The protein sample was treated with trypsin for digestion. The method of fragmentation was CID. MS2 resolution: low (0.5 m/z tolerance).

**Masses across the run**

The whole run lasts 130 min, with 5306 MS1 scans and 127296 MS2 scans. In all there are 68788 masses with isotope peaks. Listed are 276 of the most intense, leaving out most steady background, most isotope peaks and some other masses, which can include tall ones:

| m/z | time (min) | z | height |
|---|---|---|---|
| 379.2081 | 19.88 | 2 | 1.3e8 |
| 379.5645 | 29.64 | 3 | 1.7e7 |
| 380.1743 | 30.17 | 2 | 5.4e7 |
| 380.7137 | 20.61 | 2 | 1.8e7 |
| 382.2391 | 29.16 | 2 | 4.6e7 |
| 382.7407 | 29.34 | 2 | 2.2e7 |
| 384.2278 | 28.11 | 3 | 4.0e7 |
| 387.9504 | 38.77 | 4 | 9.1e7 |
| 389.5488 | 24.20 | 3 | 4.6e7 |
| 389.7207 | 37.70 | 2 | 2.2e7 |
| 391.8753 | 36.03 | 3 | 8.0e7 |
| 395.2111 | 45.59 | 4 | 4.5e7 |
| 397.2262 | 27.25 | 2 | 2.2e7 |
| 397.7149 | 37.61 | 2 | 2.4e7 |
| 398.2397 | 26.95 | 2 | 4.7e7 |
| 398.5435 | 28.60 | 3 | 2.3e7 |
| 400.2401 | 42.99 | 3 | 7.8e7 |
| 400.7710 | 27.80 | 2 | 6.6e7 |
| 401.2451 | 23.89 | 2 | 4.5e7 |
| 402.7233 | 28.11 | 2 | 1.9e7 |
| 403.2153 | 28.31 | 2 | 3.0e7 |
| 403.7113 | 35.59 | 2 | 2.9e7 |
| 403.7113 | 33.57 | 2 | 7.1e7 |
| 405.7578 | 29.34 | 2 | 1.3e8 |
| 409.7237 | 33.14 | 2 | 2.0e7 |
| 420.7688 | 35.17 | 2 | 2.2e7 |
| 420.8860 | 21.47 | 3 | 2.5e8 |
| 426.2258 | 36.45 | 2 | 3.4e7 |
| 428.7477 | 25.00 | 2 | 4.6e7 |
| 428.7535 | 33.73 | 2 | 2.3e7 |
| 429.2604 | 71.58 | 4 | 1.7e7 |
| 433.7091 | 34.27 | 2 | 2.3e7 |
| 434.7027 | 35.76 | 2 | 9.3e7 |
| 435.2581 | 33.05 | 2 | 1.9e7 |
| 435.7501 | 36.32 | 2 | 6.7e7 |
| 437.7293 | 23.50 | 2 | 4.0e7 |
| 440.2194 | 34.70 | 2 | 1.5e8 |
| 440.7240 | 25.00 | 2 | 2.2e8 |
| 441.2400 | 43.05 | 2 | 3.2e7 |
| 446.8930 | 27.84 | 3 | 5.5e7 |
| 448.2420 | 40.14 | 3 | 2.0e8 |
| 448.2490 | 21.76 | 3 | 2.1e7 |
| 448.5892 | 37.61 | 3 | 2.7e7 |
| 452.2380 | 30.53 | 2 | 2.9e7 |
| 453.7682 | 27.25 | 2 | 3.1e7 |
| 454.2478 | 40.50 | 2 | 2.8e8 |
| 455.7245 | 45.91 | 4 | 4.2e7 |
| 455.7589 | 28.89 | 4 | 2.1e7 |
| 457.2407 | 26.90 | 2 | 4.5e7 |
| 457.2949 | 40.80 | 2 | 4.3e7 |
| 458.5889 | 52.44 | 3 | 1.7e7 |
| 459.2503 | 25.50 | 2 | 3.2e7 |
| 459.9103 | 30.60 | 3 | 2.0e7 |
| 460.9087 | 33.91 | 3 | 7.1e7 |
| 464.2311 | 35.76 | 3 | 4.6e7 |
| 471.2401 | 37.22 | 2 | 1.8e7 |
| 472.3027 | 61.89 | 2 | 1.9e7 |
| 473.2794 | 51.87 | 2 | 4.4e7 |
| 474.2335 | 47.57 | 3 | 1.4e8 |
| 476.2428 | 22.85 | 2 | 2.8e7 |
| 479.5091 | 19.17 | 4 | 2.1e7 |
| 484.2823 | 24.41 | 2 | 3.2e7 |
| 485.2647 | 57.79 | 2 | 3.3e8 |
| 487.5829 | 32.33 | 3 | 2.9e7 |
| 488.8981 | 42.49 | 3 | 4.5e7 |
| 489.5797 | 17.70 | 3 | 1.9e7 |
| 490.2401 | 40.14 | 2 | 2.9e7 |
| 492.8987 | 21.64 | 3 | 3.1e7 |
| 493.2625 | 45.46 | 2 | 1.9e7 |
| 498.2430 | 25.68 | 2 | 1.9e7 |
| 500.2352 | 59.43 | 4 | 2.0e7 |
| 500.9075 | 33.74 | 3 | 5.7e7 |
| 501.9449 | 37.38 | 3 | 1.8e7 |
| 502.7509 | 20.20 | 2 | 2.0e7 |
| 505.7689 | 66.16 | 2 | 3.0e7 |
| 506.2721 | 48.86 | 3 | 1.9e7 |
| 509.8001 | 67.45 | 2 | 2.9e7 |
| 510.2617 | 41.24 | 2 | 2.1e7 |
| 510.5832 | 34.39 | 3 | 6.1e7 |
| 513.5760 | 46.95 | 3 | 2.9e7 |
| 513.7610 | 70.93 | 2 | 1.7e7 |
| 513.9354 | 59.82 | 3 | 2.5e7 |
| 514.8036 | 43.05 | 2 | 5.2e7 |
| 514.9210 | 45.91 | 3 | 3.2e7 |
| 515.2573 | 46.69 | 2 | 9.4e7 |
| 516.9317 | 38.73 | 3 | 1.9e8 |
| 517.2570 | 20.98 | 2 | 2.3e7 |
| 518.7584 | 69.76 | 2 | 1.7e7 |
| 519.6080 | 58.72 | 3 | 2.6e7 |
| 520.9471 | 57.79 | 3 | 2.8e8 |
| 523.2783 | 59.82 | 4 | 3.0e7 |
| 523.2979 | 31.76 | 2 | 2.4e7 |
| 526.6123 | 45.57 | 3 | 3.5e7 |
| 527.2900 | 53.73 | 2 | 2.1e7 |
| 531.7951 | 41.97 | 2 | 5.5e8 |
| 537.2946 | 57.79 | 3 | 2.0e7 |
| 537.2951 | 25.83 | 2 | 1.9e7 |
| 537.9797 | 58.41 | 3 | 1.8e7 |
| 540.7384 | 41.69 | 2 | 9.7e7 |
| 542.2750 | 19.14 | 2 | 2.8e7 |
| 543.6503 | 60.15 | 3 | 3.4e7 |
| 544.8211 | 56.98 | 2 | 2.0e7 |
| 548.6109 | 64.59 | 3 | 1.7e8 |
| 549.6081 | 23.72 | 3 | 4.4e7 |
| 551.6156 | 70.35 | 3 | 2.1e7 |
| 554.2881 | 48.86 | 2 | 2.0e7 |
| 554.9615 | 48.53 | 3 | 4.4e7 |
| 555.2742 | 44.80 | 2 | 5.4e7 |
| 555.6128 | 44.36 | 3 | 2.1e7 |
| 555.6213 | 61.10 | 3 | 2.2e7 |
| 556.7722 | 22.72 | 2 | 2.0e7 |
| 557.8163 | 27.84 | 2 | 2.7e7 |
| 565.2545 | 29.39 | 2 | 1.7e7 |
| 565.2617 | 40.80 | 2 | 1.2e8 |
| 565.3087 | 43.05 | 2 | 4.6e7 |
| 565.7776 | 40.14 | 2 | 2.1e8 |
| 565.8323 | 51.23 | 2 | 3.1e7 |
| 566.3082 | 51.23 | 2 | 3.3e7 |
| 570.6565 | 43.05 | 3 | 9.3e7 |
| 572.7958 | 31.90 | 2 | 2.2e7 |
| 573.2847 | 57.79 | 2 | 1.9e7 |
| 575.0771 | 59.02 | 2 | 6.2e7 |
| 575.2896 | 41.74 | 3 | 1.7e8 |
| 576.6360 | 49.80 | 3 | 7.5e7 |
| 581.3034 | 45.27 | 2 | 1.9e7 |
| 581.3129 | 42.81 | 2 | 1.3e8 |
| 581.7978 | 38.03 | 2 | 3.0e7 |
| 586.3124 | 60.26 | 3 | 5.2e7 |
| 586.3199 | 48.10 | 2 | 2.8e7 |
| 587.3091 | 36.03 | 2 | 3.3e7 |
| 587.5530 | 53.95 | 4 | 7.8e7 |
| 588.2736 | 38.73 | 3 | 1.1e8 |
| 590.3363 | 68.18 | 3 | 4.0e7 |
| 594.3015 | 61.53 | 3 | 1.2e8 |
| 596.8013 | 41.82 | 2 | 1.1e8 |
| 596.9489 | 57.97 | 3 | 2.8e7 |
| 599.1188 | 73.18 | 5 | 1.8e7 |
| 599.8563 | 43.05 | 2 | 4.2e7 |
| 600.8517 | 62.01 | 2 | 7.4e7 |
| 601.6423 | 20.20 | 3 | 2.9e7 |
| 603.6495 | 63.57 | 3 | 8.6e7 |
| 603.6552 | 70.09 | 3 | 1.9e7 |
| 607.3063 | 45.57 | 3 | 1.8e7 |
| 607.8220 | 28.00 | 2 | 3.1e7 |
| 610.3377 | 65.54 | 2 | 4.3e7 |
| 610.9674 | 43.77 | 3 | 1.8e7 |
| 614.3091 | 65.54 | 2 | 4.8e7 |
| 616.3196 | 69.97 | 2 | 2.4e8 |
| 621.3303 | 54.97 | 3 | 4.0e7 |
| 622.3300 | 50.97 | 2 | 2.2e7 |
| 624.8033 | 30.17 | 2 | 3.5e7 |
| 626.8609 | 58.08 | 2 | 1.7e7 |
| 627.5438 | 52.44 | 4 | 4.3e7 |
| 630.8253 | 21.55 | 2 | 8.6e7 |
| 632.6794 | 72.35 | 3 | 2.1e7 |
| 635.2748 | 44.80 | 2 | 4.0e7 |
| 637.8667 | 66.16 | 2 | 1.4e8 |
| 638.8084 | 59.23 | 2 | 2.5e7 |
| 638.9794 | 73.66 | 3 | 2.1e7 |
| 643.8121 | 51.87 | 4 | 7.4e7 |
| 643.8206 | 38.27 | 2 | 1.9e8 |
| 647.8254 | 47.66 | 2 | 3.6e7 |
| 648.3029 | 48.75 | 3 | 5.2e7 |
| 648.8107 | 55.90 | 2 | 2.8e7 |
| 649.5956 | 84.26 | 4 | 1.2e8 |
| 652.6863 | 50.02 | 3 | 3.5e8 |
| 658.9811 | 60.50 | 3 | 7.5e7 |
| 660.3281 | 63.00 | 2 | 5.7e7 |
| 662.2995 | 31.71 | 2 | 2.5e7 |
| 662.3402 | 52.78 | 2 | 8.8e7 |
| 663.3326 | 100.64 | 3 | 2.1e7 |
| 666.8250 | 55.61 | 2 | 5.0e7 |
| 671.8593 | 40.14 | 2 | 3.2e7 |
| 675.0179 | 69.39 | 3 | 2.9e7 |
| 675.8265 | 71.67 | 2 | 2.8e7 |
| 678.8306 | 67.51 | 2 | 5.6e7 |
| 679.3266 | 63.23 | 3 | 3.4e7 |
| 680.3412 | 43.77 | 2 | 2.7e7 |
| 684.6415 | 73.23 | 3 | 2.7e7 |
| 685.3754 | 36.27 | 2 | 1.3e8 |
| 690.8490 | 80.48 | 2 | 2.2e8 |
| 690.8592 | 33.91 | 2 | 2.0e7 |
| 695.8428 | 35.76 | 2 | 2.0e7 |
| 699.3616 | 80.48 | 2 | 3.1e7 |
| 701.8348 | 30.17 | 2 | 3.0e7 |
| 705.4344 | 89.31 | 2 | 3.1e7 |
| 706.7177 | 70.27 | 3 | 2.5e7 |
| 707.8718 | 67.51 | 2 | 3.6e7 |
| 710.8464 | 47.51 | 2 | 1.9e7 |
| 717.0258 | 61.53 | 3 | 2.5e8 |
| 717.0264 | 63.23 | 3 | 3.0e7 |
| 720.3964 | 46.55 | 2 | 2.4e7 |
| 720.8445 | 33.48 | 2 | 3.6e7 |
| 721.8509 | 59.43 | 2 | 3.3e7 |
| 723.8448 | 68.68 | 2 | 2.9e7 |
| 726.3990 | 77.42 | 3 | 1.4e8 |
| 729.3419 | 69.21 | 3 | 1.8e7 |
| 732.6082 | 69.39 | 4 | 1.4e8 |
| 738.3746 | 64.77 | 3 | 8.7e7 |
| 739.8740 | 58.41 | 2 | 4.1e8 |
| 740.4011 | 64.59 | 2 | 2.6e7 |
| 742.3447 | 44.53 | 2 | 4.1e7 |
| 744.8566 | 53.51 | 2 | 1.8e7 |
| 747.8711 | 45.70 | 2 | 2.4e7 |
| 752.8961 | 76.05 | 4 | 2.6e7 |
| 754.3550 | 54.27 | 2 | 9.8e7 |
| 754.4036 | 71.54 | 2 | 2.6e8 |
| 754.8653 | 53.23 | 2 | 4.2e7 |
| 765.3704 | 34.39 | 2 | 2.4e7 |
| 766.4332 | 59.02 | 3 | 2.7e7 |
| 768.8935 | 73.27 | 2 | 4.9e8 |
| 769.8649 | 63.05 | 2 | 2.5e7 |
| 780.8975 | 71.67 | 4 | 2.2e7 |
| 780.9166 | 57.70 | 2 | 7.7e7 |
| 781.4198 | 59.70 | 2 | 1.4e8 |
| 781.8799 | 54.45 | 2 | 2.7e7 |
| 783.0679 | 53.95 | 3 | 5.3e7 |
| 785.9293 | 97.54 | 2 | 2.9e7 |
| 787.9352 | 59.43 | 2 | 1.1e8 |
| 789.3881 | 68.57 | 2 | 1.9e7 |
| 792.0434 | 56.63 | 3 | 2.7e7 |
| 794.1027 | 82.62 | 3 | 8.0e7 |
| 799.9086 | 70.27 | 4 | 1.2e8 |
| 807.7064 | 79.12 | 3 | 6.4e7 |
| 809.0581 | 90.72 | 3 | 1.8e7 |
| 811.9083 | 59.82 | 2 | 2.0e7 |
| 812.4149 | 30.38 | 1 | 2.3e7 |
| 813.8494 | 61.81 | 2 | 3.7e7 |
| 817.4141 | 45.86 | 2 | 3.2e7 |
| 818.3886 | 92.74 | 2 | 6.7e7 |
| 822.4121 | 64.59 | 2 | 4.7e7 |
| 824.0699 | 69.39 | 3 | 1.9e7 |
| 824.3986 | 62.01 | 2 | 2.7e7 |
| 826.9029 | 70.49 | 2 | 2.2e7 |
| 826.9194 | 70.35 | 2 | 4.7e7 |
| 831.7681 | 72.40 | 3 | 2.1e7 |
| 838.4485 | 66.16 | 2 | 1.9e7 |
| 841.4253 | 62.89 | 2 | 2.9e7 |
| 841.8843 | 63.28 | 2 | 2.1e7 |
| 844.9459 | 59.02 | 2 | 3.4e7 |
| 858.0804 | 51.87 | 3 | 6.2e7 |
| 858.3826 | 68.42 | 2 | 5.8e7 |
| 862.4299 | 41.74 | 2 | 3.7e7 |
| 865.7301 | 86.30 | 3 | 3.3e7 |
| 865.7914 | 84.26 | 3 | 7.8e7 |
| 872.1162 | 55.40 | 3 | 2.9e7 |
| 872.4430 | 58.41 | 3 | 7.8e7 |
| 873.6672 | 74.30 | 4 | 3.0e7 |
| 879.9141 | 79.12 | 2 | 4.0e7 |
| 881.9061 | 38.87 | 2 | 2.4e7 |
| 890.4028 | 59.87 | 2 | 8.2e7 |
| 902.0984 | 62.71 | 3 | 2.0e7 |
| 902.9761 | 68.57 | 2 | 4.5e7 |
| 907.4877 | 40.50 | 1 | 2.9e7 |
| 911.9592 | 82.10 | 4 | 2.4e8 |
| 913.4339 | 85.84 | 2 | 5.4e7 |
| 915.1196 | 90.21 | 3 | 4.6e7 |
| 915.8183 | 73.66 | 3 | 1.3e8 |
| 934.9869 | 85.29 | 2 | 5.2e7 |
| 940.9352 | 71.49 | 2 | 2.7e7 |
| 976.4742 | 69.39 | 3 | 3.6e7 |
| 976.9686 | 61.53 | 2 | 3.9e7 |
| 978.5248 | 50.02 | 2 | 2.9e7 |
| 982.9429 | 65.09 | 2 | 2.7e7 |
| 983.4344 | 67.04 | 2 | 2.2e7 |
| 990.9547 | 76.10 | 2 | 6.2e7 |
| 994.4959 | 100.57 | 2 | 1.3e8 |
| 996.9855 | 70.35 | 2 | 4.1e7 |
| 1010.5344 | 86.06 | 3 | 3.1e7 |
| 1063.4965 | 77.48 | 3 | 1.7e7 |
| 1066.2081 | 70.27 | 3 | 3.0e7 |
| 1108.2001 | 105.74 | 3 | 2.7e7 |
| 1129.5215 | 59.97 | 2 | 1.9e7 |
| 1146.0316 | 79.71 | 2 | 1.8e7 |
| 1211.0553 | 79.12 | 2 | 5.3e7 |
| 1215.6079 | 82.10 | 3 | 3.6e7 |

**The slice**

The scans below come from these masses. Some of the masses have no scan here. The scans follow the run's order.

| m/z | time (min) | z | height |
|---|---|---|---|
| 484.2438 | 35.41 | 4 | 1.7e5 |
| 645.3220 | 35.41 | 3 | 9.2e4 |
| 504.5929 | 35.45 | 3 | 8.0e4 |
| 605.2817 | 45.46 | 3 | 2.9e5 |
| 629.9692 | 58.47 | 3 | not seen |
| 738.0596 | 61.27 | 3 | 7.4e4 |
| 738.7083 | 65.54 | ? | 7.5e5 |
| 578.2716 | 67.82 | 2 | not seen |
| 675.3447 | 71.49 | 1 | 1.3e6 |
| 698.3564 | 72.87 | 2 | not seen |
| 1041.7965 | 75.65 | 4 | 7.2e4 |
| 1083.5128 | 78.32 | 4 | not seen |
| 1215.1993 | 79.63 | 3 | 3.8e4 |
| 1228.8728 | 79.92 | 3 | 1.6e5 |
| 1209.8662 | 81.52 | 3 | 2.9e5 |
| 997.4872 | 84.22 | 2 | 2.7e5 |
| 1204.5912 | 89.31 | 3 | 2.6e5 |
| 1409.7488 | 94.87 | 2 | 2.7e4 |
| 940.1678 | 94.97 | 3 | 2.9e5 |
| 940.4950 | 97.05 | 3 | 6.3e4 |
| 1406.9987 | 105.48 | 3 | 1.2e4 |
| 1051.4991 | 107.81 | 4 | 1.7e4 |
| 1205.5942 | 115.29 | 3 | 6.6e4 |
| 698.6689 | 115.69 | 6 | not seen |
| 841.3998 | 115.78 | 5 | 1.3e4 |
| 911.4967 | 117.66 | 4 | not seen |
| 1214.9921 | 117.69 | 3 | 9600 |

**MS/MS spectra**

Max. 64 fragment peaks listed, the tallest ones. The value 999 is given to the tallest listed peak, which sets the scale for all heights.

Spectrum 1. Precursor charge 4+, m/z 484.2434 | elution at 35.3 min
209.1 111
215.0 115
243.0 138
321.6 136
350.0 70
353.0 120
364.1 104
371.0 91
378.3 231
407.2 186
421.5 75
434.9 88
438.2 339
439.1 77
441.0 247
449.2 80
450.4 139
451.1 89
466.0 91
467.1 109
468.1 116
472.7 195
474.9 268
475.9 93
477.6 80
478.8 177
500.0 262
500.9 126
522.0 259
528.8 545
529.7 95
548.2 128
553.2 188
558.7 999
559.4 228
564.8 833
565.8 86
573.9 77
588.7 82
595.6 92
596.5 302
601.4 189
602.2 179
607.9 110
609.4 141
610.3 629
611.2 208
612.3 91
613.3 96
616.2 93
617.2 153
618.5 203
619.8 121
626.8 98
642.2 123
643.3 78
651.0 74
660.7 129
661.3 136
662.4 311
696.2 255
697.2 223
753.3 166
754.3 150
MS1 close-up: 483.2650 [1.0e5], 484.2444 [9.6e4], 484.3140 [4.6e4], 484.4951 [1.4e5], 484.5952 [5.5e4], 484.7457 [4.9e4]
Proposed peptide: IEQGWTYGPVRDDNKR
Estimated probability: 0.99
Identified fragments:
mz,ion
528.8,y9++
610.3,y10++
564.8,y14+++
243.0,b2

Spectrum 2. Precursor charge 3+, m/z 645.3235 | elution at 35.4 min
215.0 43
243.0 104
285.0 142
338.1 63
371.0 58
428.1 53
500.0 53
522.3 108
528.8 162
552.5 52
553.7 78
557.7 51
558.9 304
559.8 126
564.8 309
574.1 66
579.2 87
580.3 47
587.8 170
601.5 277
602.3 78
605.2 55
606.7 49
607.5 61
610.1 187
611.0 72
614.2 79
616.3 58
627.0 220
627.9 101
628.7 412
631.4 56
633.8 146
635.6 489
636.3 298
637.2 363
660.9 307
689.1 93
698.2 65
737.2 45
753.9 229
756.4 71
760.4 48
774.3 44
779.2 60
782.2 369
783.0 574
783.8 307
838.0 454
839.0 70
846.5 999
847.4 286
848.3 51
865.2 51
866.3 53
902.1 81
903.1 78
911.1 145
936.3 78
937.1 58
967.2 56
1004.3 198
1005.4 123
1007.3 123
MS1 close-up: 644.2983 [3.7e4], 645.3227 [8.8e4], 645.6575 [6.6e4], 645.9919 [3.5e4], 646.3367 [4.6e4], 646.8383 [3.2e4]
The same neutral mass as scan 1, in a different charge state and at about the same time. Shared peaks include scan 1's b2, y9++, y10++ and y14+++.
Proposed peptide: IEQGWTYGPVRDDNKR
Estimated probability: 0.99
Identified fragments:
mz,ion
528.8,y9++
610.1,y10++
660.9,y11++
753.9,y12++
782.2,y13++
522.3,y13+++
846.5,y14++
564.8,y14+++
911.1,y15++
243.0,b2
428.1,b4
614.2,b5
902.1,y15-H2O++
698.2,b6-NH3

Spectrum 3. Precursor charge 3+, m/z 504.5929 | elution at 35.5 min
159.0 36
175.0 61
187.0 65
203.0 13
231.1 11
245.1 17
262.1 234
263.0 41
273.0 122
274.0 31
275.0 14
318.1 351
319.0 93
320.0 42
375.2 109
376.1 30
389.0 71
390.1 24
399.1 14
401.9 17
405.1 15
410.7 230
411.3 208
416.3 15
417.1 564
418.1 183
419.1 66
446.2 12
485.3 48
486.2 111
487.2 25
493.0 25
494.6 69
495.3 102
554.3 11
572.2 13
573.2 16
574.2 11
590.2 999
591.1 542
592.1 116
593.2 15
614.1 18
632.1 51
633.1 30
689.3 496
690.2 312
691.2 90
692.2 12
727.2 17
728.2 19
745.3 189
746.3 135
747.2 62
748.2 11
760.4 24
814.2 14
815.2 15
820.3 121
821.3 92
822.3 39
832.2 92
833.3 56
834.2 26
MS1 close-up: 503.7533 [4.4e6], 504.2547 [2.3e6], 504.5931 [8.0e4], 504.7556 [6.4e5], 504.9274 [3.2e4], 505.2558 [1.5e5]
Proposed peptide: MAYGRVSGVSELSR
Estimated probability: 0.99
Identified fragments:
mz,ion
262.1,y2
375.2,y3
486.2,y4-H2O
376.1,y3 isotope

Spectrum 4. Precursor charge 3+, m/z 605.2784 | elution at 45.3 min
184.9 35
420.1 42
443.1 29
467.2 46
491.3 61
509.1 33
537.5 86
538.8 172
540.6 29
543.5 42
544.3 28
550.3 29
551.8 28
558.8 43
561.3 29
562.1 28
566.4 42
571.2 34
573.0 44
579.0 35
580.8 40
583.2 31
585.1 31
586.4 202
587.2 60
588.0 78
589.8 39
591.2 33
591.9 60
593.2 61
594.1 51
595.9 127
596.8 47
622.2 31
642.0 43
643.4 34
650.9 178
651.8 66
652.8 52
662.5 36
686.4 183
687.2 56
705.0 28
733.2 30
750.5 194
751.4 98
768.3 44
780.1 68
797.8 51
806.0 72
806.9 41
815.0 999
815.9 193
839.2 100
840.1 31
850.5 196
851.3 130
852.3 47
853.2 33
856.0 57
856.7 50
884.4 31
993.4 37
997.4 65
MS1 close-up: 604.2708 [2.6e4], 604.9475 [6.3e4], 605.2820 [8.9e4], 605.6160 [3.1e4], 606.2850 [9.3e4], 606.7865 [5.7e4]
Proposed peptide: LAEQAERYDDMAAAMK selected as M+1
Estimated probability: 0.85
Identified fragments:
mz,ion
420.1,y4
491.3,y5
622.2,y6
586.4,y10++
650.9,y11++
686.4,y12++
750.5,y13++
815.0,y14++
850.5,y15++
538.8,b9++

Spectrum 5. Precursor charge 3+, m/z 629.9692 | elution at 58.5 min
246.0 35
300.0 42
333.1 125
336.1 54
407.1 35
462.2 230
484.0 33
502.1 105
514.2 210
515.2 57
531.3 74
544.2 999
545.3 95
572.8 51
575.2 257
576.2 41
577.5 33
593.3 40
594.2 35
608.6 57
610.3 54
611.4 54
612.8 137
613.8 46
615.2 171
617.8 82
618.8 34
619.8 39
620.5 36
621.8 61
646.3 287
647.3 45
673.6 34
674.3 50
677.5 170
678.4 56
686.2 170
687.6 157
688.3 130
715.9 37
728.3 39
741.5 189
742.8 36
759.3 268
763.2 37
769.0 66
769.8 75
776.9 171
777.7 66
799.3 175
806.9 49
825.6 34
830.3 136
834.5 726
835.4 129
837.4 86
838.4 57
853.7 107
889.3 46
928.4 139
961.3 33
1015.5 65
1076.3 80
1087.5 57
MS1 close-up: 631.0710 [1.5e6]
Proposed peptide: GYN[Deamidated]AQEYYDRIPELR
Estimated probability: 0.99
Identified fragments:
mz,ion
514.2,y4
531.3,y8++
612.8,y9++
677.5,y10++
741.5,y11++
776.9,y12++
834.5,y13++
336.1,b3
407.1,b4
687.6,b11++
646.3,b6-H2O
544.2,b9-H2O++
515.2,y4 isotope

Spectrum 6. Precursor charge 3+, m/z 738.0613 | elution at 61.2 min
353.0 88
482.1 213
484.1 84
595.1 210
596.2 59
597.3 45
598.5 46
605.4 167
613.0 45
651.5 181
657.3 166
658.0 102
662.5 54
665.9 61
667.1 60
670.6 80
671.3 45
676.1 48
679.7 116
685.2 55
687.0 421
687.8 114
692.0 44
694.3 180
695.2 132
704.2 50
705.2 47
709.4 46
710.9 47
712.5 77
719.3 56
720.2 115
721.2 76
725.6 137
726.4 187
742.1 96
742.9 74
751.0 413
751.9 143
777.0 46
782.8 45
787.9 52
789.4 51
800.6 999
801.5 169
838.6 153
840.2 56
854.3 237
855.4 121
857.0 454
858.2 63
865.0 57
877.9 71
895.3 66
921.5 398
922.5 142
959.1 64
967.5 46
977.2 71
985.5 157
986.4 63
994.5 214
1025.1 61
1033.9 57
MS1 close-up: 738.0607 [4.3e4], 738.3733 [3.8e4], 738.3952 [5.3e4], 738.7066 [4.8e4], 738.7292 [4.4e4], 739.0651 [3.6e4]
Proposed peptide: unassigned

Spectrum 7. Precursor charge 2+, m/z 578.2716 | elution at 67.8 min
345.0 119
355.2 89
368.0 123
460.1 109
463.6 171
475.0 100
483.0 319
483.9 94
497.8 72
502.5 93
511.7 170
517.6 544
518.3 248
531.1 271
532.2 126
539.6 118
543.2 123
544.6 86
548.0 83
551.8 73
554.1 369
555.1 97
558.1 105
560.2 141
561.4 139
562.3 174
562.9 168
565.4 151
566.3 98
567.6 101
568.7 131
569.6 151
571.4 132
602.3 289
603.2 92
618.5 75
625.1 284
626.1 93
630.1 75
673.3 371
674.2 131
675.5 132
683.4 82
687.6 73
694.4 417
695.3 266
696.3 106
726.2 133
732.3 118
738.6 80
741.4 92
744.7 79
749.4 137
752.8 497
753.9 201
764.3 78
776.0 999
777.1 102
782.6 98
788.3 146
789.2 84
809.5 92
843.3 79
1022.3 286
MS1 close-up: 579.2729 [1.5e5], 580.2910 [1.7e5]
Proposed peptide: AIGAFAAADSFD
Estimated probability: 0.99
Identified fragments:
mz,ion
368.0,y3
483.0,y4
554.1,y5
625.1,y6
843.3,y8
460.1,b5
531.1,b6
602.3,b7
673.3,b8
788.3,b9
1022.3,b11
483.9,y4 isotope
532.2,b6 isotope
555.1,y5 isotope
603.2,b7 isotope
626.1,y6 isotope
674.2,b8 isotope
789.2,b9 isotope

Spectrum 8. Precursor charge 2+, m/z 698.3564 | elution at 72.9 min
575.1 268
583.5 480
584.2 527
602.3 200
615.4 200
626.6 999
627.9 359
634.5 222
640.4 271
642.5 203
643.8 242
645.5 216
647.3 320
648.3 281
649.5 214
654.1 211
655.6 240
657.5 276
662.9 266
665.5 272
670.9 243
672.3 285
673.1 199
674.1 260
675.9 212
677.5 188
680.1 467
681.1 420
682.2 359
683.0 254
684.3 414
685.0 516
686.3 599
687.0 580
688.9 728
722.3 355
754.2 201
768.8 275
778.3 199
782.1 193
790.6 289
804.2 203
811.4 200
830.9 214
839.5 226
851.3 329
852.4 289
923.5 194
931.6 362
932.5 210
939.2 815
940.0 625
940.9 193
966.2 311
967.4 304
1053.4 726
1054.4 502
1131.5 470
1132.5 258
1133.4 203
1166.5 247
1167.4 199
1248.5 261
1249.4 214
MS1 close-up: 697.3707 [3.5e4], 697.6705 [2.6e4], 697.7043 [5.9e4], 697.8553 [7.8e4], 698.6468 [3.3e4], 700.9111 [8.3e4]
Proposed peptide: C[Carbamidomethyl]GVGVAYNSKVGGK
Estimated probability: 0.80
Could also be: LDISDEFSEVIK selected as M+1, 0.10
More than one sequence is compatible with the scan.
Identified fragments for the first candidate:
mz,ion
923.5,y9
672.3,y7-NH3
804.2,b8-NH3

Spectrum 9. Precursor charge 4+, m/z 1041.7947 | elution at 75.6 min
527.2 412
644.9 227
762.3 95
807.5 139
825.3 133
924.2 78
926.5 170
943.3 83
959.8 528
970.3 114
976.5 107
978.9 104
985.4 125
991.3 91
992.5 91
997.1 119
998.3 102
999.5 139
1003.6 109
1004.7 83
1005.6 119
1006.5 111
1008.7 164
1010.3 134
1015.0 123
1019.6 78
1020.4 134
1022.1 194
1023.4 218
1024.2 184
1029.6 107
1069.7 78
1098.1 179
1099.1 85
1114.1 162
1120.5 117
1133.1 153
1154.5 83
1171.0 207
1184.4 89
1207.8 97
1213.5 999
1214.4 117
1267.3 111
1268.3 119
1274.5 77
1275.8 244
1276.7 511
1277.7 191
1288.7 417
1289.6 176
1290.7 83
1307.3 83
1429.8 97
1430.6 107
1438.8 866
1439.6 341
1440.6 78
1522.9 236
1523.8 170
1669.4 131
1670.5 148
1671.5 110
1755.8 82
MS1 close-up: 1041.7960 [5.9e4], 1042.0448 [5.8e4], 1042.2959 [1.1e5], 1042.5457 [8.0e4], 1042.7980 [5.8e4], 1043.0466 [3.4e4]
Proposed peptide: QLMEEAKEPAFPELKPNLEPMQPEVPAPVVGLQPPASR
Estimated probability: 0.90
Identified fragments:
mz,ion
527.2,y5
825.3,y8
1023.4,y10
1120.5,y11
1288.7,y13
644.9,y13++
985.4,y19++
1274.5,b11
1438.8,b25++
959.8,b25+++
1522.9,b27++
1670.5,b30++
1114.1,b30+++
1133.1,b31+++
1755.8,b32++
1213.5,b33+++
1005.6,y10-H2O
1429.8,b25-H2O++
807.5,b14++ or y16++
1267.3,b22-H2O++ or y24-H2O++
1289.6,y13 isotope

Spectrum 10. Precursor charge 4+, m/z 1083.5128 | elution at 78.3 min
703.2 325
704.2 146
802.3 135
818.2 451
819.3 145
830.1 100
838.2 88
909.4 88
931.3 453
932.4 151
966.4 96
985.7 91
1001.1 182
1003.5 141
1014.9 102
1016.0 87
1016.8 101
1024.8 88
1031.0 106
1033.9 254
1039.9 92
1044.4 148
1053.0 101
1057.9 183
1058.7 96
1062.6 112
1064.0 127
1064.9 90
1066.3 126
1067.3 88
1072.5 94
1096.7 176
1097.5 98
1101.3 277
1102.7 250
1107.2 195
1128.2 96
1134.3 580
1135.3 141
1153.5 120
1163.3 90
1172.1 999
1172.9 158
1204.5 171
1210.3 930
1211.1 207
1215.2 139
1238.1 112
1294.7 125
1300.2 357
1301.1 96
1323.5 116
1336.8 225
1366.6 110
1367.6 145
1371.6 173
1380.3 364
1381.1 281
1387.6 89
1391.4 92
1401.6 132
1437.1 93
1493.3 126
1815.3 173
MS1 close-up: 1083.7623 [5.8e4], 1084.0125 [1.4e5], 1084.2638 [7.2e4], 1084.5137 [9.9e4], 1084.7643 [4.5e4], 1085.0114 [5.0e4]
Proposed peptide: MDDKNVVPIC[Carbamidomethyl]QPSAGVHIVMPGYYSPENMGLLDPATSDGR
Estimated probability: 0.90
Identified fragments:
mz,ion
818.2,y8
931.3,y9
1044.4,y10
802.3,b7
1031.0,b19++
1336.8,b24++
1380.3,b25++
1493.3,b27++
1134.3,b31+++
1172.1,b32+++
1300.2,b36+++
703.2,y7 or b6
1096.7,b20++ or b30+++
1101.3,y11 or y31-H2O+++
1210.3,y34+++ or b33+++
1815.3,y34++ or b33++
819.3,y8 isotope
932.4,y9 isotope

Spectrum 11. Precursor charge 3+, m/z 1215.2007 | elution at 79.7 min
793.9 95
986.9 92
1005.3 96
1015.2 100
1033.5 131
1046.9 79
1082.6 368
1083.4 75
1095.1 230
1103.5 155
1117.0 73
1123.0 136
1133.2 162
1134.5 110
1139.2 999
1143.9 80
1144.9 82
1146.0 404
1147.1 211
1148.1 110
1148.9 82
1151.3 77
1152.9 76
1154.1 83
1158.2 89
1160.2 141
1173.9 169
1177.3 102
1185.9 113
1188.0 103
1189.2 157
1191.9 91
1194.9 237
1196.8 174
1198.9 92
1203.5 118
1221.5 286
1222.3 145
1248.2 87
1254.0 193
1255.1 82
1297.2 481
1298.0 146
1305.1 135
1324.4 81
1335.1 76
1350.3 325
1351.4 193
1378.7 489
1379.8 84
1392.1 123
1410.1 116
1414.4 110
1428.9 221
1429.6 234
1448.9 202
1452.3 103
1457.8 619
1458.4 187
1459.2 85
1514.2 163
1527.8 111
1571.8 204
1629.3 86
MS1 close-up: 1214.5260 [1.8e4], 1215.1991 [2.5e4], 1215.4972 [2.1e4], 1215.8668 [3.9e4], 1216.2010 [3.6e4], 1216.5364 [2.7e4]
Proposed peptide: DLGTDDLGTYSCDVTDTDGIASSYLIDEEEM[Oxidation]KR
Estimated probability: 0.90
Identified fragments:
mz,ion
986.9,y17++
1095.1,y19++
1254.0,y22++
1297.2,y23++
1378.7,y24++
1429.6,y25++
1457.8,y26++
1514.2,y27++
1571.8,y28++
1629.3,y29++
1139.2,y31+++
1033.5,b10-H2O

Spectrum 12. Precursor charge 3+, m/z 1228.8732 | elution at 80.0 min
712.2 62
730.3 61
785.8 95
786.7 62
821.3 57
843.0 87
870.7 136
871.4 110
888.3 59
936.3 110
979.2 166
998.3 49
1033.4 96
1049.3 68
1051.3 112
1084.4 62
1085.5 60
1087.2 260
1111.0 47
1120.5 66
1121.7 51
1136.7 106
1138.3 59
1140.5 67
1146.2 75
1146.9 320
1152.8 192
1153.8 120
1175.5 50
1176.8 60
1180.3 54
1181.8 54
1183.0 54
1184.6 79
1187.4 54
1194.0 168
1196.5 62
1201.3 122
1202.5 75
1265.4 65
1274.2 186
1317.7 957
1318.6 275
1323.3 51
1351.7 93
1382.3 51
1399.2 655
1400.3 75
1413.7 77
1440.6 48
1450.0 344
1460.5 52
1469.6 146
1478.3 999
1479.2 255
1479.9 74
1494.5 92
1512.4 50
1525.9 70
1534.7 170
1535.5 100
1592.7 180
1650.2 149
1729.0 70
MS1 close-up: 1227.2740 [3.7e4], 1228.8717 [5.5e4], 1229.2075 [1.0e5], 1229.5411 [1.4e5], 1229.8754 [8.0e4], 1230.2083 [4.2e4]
Compared with scan 11, this peptide measures about 41.02 Da heavier. Shifted by that mass, divided by the ion's charge: scan 11's y22++ to 1274.2, y23++ to 1317.7, y24++ to 1399.2, y25++ to 1450.0, y26++ to 1478.3.
Proposed peptide: DLGTDDLGTYSC[Carbamidomethyl]DVTDTDGIASSYLIDEEEMKR
Estimated probability: 0.99
Identified fragments:
mz,ion
821.3,y6
936.3,y7
785.8,y13++
979.2,y17++
1087.2,y19++
1136.7,y20++
1194.0,y21++
1274.2,y22++
1317.7,y23++
1399.2,y24++
1450.0,y25++
1478.3,y26++
1534.7,y27++
1592.7,y28++
1650.2,y29++
1729.0,y31++
730.3,b7
888.3,b9
1051.3,b10
1413.7,b13
1512.4,b14
1146.9,y31-H2O+++
712.2,b7-H2O
1033.4,b10-H2O
1120.5,b11-H2O
1494.5,b14-H2O
1469.6,y26-NH3++ or y26-H2O++

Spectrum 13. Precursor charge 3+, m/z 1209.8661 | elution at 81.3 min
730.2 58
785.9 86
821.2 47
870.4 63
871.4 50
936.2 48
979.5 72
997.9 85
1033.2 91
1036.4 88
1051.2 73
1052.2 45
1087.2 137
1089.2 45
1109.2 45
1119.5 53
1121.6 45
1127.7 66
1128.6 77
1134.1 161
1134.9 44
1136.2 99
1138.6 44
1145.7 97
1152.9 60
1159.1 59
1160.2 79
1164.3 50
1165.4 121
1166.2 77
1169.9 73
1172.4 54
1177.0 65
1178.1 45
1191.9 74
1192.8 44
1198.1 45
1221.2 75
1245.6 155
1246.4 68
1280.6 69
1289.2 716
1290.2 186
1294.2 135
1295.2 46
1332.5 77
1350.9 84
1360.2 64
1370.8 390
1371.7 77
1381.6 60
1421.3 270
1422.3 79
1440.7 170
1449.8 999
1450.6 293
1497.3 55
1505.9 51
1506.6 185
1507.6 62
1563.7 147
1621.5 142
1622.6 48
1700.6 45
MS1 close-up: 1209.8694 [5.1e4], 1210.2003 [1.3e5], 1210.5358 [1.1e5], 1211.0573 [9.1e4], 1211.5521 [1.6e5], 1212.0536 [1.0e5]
Compared with scan 12, this peptide measures about 57.02 Da lighter. Shared peaks include scan 12's y13++ and y19++. Shifted by that mass, divided by the ion's charge: scan 12's y22++ to 1245.6, y23++ to 1289.2, y24++ to 1370.8, y25++ to 1421.3, y26++ to 1449.8.
Proposed peptide: DLGTDDLGTYSCDVTDTDGIASSYLIDEEEMKR
Estimated probability: 0.99
Identified fragments:
mz,ion
785.9,y13++
1036.4,y18++
1087.2,y19++
1245.6,y22++
1289.2,y23++
1370.8,y24++
1421.3,y25++
1449.8,y26++
1506.6,y27++
1563.7,y28++
1621.5,y29++
1134.1,y31+++
1138.6,b11
1440.7,y26-H2O++
870.4,b9-H2O

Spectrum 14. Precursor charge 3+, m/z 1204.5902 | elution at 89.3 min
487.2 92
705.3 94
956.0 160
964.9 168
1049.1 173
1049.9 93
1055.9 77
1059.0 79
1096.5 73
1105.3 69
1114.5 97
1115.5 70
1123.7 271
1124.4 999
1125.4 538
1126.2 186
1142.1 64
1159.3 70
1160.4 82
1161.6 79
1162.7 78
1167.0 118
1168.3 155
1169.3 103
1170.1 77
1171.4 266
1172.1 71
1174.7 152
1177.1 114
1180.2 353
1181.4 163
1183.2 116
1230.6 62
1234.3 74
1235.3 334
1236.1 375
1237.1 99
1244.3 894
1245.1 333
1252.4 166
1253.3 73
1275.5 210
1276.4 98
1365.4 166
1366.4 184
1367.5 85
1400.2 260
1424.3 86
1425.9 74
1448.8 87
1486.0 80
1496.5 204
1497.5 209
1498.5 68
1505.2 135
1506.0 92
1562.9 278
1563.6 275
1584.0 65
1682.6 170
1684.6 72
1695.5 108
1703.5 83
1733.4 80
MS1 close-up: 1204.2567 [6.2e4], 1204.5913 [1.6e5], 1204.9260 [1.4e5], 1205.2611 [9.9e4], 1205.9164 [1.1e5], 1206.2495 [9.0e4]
Proposed peptide: YC[Carbamidomethyl]VRPNSGIIDPGSIVTVSVMLQPFDYDPNEK selected as M+1
Estimated probability: 0.90
Identified fragments:
mz,ion
487.2,y4
1124.4,y9
1252.4,y10
1365.4,y11
1496.5,y12
1682.6,y14
1168.3,y21++
1096.5,y30+++
1160.4,b10
1275.5,b11
964.9,b18++
1123.7,b21++
1180.2,b22++
1244.3,b23++
1366.4,b25++
1505.2,b27++
1562.9,b28++
1159.3,y21-H2O++
956.0,b18-H2O++
1049.1,b20-H2O++
1114.5,b21-H2O++
1235.3,b23-H2O++ or y10-NH3
1125.4,y9 isotope
1253.3,y10 isotope
1276.4,b11 isotope
1497.5,y12 isotope

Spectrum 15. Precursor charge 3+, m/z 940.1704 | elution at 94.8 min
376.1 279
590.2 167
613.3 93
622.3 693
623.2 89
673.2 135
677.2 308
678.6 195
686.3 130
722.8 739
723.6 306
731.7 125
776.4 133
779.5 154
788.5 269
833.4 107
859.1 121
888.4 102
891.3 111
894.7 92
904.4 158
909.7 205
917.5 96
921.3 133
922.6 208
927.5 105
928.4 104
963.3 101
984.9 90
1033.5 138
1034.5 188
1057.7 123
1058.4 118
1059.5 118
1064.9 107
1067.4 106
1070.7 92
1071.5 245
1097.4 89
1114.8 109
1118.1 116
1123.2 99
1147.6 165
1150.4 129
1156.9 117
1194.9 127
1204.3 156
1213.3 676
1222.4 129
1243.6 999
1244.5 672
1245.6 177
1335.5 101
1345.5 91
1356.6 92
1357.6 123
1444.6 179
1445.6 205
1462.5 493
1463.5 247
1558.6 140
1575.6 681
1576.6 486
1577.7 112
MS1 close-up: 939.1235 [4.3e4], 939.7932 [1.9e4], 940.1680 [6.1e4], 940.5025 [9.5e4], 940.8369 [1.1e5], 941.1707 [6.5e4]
Proposed peptide: NPTLFIFAENDTVIPLEQVSTLTQK
Estimated probability: 0.99
Identified fragments:
mz,ion
376.1,y3
590.2,y5
677.2,y6
776.4,y7
1033.5,y9
1243.6,y11
622.3,y11++
1356.6,y12
1067.4,y19++
686.3,b6
833.4,b7
1462.5,b13
731.7,b13++
1575.6,b14
788.5,b14++
1071.5,b19++
1222.4,b22++
1345.5,b12-H2O
673.2,b12-H2O++
1444.6,b13-H2O
1445.6,b13-NH3
722.8,b13-H2O++
1213.3,b22-H2O++
904.4,y8 or b8
1244.5,y11 isotope
1463.5,b13 isotope
1576.6,b14 isotope

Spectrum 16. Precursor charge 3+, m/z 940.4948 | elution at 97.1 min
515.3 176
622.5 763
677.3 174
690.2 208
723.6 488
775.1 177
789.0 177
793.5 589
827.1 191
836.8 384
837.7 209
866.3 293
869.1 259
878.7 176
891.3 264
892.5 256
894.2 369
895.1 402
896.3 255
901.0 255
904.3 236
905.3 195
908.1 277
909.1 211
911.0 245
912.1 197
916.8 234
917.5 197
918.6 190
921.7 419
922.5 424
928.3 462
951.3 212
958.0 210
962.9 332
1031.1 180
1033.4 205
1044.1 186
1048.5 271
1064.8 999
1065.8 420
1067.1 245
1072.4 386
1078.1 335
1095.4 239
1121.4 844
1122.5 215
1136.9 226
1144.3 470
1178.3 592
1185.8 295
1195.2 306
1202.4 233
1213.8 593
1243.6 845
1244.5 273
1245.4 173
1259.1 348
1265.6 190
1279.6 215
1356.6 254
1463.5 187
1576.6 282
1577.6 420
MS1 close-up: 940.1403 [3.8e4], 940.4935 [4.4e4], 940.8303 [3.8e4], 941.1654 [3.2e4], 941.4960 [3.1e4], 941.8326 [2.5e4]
Compared with scan 15, the neutral mass is about 0.97 Da heavier. The peaks in common include scan 15's y6, y9, y11, y11++, y12 and y19++.
Proposed peptide: N[Deamidated]PTLFIFAENDTVIPLEQVSTLTQK
Estimated probability: 0.65
Could also be: NPTLFIFAEN[Deamidated]DTVIPLEQVSTLTQK, 0.05
Same sequence; the site is what is uncertain.
Identified fragments for the first candidate:
mz,ion
677.3,y6
904.3,y8
1033.4,y9
1243.6,y11
622.5,y11++
1356.6,y12
836.8,y15++
958.0,y17++
1067.1,y19++
789.0,b14++
894.2,b16++
1072.4,b19++
723.6,b13-H2O++
1213.8,b22-H2O++
1244.5,y11 isotope

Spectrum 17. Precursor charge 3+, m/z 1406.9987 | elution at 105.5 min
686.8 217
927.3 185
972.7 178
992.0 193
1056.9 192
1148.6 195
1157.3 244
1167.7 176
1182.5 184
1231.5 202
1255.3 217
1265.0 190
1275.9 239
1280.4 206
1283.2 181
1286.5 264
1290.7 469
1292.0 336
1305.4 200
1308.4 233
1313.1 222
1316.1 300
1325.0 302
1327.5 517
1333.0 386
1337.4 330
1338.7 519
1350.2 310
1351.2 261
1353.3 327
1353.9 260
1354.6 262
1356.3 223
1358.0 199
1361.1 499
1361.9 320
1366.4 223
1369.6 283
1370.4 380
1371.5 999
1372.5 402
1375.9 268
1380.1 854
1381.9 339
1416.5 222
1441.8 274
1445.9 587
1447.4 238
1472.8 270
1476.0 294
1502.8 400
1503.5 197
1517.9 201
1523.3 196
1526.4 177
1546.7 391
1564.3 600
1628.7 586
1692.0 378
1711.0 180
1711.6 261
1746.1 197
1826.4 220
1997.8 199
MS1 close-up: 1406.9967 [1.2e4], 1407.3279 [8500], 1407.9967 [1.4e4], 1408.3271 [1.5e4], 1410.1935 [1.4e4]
Proposed peptide: MLGQTPTKEELDAIIEEVDEDGSGTIDFEEFLVM[Oxidation]M[Oxidation]VR
Estimated probability: 0.60
Identified fragments:
mz,ion
927.3,y7
1447.4,y11
1746.1,y30++
1056.9,b19++
1517.9,b28++
1826.4,b33++
1711.6,b31-H2O++ or b31-NH3++

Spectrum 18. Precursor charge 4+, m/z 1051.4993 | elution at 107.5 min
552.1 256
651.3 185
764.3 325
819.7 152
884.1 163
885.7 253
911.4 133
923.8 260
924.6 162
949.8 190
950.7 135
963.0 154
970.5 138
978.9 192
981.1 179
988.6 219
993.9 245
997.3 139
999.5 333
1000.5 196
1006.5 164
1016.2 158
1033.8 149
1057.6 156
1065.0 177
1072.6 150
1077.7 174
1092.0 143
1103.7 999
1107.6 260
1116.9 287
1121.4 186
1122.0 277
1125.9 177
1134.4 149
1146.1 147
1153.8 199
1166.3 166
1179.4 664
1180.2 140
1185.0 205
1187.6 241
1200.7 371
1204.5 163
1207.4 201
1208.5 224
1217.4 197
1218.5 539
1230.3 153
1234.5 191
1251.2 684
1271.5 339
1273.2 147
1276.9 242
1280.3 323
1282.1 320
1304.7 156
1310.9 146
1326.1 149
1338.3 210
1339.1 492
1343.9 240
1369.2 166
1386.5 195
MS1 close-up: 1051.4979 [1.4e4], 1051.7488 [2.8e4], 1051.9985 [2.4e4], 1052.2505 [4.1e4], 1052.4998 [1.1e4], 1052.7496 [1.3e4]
Proposed peptide: MLGQTPTKEELDAIIEEVDEDGSGTIDFEEFLVMM[Oxidation]VR
Estimated probability: 0.45
Could also be: MLGQTPTKEELDAIIEEVDEDGSGTIDFEEFLVM[Oxidation]MVR, 0.45
Same sequence; the site is what is uncertain.
Identified fragments for the first candidate:
mz,ion
552.1,y4
651.3,y5
764.3,y6
911.4,y7
1103.7,y19++
1217.4,y21++
1282.1,y22++
1339.1,y23++
949.8,b17++
999.5,b18++
1179.4,b21++
1251.2,b23++

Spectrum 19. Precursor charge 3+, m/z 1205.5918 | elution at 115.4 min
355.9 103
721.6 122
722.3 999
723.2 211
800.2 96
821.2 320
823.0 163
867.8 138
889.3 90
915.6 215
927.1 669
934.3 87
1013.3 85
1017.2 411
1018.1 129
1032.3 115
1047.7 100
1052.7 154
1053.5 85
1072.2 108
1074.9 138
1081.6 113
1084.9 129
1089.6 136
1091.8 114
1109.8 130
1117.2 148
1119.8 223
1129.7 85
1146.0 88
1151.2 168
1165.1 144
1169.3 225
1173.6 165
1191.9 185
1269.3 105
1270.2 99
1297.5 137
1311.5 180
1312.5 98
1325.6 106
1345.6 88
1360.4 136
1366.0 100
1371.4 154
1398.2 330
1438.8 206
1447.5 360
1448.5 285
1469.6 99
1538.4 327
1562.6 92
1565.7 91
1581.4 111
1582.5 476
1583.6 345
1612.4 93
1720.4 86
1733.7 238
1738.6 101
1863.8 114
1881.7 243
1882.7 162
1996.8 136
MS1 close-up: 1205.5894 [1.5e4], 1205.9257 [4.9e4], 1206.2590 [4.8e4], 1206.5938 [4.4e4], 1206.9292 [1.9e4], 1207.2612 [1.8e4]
Proposed peptide: AVAQDN[Deamidated]TENPDLSIIWIDPDDFPLLVPYWEK
Estimated probability: 0.40
Could also be: AVAQDNTEN[Deamidated]PDLSIIWIDPDDFPLLVPYWEK, 0.35; AVAQ[Deamidated]DNTENPDLSIIWIDPDDFPLLVPYWEK, 0.10
Same sequence; the site is what is uncertain.
Identified fragments for the first candidate:
mz,ion
722.3,y5
821.2,y6
934.3,y7
1733.7,y14
1017.2,y16++
1173.6,y19++
1565.7,y26++
1269.3,b12
1469.6,b14
1582.5,b15
1881.7,b17
1996.8,b18
1447.5,b26++
927.1,b9-NH3
1863.8,b17-H2O
1013.3,a10
1047.7,b19++ or y8
723.2,y5 isotope
1270.2,b12 isotope
1583.6,b15 isotope
1882.7,b17 isotope

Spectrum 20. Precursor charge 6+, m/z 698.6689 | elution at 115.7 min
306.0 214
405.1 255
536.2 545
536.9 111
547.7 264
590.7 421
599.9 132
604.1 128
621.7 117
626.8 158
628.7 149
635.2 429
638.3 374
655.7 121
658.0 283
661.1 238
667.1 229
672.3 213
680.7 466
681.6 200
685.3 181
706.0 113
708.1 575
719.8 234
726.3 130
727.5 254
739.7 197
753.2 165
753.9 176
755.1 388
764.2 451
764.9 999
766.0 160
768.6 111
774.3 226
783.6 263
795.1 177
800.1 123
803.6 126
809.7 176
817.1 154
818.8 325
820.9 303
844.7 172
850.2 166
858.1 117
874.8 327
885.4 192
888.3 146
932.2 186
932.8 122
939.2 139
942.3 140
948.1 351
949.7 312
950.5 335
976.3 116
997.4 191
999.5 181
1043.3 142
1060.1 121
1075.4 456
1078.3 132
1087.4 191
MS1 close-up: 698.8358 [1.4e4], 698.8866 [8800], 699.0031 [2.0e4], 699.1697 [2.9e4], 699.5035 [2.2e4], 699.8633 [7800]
Proposed peptide: MLGQTPTKEELDAIIEEVDEDGSGTIDFEEFLVMMVR
Estimated probability: 0.90
Identified fragments:
mz,ion
405.1,y3
536.2,y4
635.2,y5
672.3,b12++
708.1,b13++
764.2,b14++
820.9,b15++
885.4,b16++
999.5,b18++

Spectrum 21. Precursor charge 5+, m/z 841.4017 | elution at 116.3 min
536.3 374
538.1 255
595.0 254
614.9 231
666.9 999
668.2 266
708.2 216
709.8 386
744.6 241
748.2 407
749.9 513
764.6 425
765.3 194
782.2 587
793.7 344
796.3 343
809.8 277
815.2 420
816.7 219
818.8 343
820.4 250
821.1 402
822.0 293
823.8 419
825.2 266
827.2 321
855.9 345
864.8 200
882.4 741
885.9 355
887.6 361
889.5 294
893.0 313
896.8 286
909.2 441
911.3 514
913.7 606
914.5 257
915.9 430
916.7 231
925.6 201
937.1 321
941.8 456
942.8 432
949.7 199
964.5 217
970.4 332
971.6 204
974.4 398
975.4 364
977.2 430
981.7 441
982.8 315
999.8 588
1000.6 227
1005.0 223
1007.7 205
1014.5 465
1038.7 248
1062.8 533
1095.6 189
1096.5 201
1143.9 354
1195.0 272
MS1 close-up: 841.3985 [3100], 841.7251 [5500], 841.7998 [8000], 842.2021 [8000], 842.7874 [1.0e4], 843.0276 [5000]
Proposed peptide: M[Oxidation]LGQTPTKEELDAIIEEVDEDGSGTIDFEEFLVMMVR
Estimated probability: 0.45
Could also be: MLGQTPTKEELDAIIEEVDEDGSGTIDFEEFLVM[Oxidation]MVR, 0.20; MLGQTPTKEELDAIIEEVDEDGSGTIDFEEFLVMM[Oxidation]VR, 0.20
Same sequence; the site is what is uncertain.
Identified fragments for the first candidate:
mz,ion
536.3,y4
1095.6,y19++
1007.7,b18++

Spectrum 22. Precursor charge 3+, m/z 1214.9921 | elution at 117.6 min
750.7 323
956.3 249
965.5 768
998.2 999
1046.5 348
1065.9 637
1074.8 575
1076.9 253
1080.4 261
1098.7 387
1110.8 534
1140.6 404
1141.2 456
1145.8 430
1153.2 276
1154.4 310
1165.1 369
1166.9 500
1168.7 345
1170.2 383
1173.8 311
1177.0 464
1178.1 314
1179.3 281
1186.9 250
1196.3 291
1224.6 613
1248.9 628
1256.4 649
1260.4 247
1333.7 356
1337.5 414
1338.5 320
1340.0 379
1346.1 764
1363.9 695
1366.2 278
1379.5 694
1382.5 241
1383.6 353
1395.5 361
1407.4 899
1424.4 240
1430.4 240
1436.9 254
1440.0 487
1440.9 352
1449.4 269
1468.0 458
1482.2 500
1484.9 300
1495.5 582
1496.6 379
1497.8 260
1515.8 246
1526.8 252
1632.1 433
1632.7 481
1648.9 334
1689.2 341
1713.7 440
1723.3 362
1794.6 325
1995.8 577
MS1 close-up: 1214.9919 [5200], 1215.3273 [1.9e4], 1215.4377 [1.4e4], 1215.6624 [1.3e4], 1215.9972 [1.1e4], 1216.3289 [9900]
Proposed peptide: KSPVLQYLFFLAQIPIAMSPLSNNSLFLEYAK
Estimated probability: 0.90
Identified fragments:
mz,ion
1495.5,y13
1713.7,y15
998.2,y18++
1154.4,y21++
1648.9,b14
965.5,b17++
1074.8,b19++
1337.5,b24++
1436.9,b26++
1632.1,b29++
956.3,b17-H2O++
1496.6,y13 isotope

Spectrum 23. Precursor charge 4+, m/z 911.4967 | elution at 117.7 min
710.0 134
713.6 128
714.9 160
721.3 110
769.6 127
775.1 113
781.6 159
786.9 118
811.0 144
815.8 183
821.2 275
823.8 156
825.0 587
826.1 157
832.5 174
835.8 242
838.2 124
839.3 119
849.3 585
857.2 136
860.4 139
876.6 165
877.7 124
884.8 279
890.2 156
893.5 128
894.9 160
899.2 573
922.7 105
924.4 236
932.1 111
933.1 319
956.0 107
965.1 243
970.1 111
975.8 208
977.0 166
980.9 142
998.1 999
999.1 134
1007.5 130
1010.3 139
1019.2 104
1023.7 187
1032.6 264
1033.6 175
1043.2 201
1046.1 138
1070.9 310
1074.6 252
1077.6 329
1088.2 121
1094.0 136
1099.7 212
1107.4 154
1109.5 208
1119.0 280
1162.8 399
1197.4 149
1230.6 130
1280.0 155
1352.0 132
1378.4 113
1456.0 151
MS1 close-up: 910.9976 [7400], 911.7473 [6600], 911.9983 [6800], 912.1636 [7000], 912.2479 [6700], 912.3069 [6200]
Proposed peptide: KSPVLQYLFFLAQIPIAMSPLSNNSLFLEYAK
Estimated probability: 0.60
Identified fragments:
mz,ion
998.1,y18++
825.0,b14++
1074.6,b19++

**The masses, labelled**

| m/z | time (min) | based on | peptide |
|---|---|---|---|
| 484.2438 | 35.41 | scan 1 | IEQGWTYGPVRDDNKR |
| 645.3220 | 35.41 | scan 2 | IEQGWTYGPVRDDNKR |
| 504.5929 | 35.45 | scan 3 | MAYGRVSGVSELSR |
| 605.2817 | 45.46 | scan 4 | LAEQAERYDDMAAAMK selected as M+1 |
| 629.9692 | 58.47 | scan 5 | GYN[Deamidated]AQEYYDRIPELR |
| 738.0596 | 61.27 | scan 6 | unknown |
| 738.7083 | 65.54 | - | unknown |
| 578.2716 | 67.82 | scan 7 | AIGAFAAADSFD |
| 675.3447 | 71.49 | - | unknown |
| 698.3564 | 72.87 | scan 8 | C[Carbamidomethyl]GVGVAYNSKVGGK (uncertain) |
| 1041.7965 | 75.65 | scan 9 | QLMEEAKEPAFPELKPNLEPMQPEVPAPVVGLQPPASR |
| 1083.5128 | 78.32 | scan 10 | MDDKNVVPIC[Carbamidomethyl]QPSAGVHIVMPGYYSPENMGLLDPATSDGR |
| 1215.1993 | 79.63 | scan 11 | DLGTDDLGTYSCDVTDTDGIASSYLIDEEEM[Oxidation]KR |
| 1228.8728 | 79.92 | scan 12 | DLGTDDLGTYSC[Carbamidomethyl]DVTDTDGIASSYLIDEEEMKR |
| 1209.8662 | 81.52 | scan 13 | DLGTDDLGTYSCDVTDTDGIASSYLIDEEEMKR |
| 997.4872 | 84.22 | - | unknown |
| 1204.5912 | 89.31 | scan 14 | YC[Carbamidomethyl]VRPNSGIIDPGSIVTVSVMLQPFDYDPNEK selected as M+1 |
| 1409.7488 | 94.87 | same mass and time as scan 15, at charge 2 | NPTLFIFAENDTVIPLEQVSTLTQK |
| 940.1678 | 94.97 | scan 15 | NPTLFIFAENDTVIPLEQVSTLTQK |
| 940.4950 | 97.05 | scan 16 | N[Deamidated]PTLFIFAENDTVIPLEQVSTLTQK (uncertain) |
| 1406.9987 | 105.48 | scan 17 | MLGQTPTKEELDAIIEEVDEDGSGTIDFEEFLVM[Oxidation]M[Oxidation]VR (uncertain) |
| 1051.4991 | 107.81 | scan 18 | MLGQTPTKEELDAIIEEVDEDGSGTIDFEEFLVMM[Oxidation]VR (site uncertain) |
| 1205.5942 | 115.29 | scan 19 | AVAQDN[Deamidated]TENPDLSIIWIDPDDFPLLVPYWEK (site uncertain) |
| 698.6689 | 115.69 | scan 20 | MLGQTPTKEELDAIIEEVDEDGSGTIDFEEFLVMMVR |
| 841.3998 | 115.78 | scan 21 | M[Oxidation]LGQTPTKEELDAIIEEVDEDGSGTIDFEEFLVMMVR (site uncertain) |
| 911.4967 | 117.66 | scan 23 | KSPVLQYLFFLAQIPIAMSPLSNNSLFLEYAK (uncertain) |
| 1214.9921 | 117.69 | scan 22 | KSPVLQYLFFLAQIPIAMSPLSNNSLFLEYAK |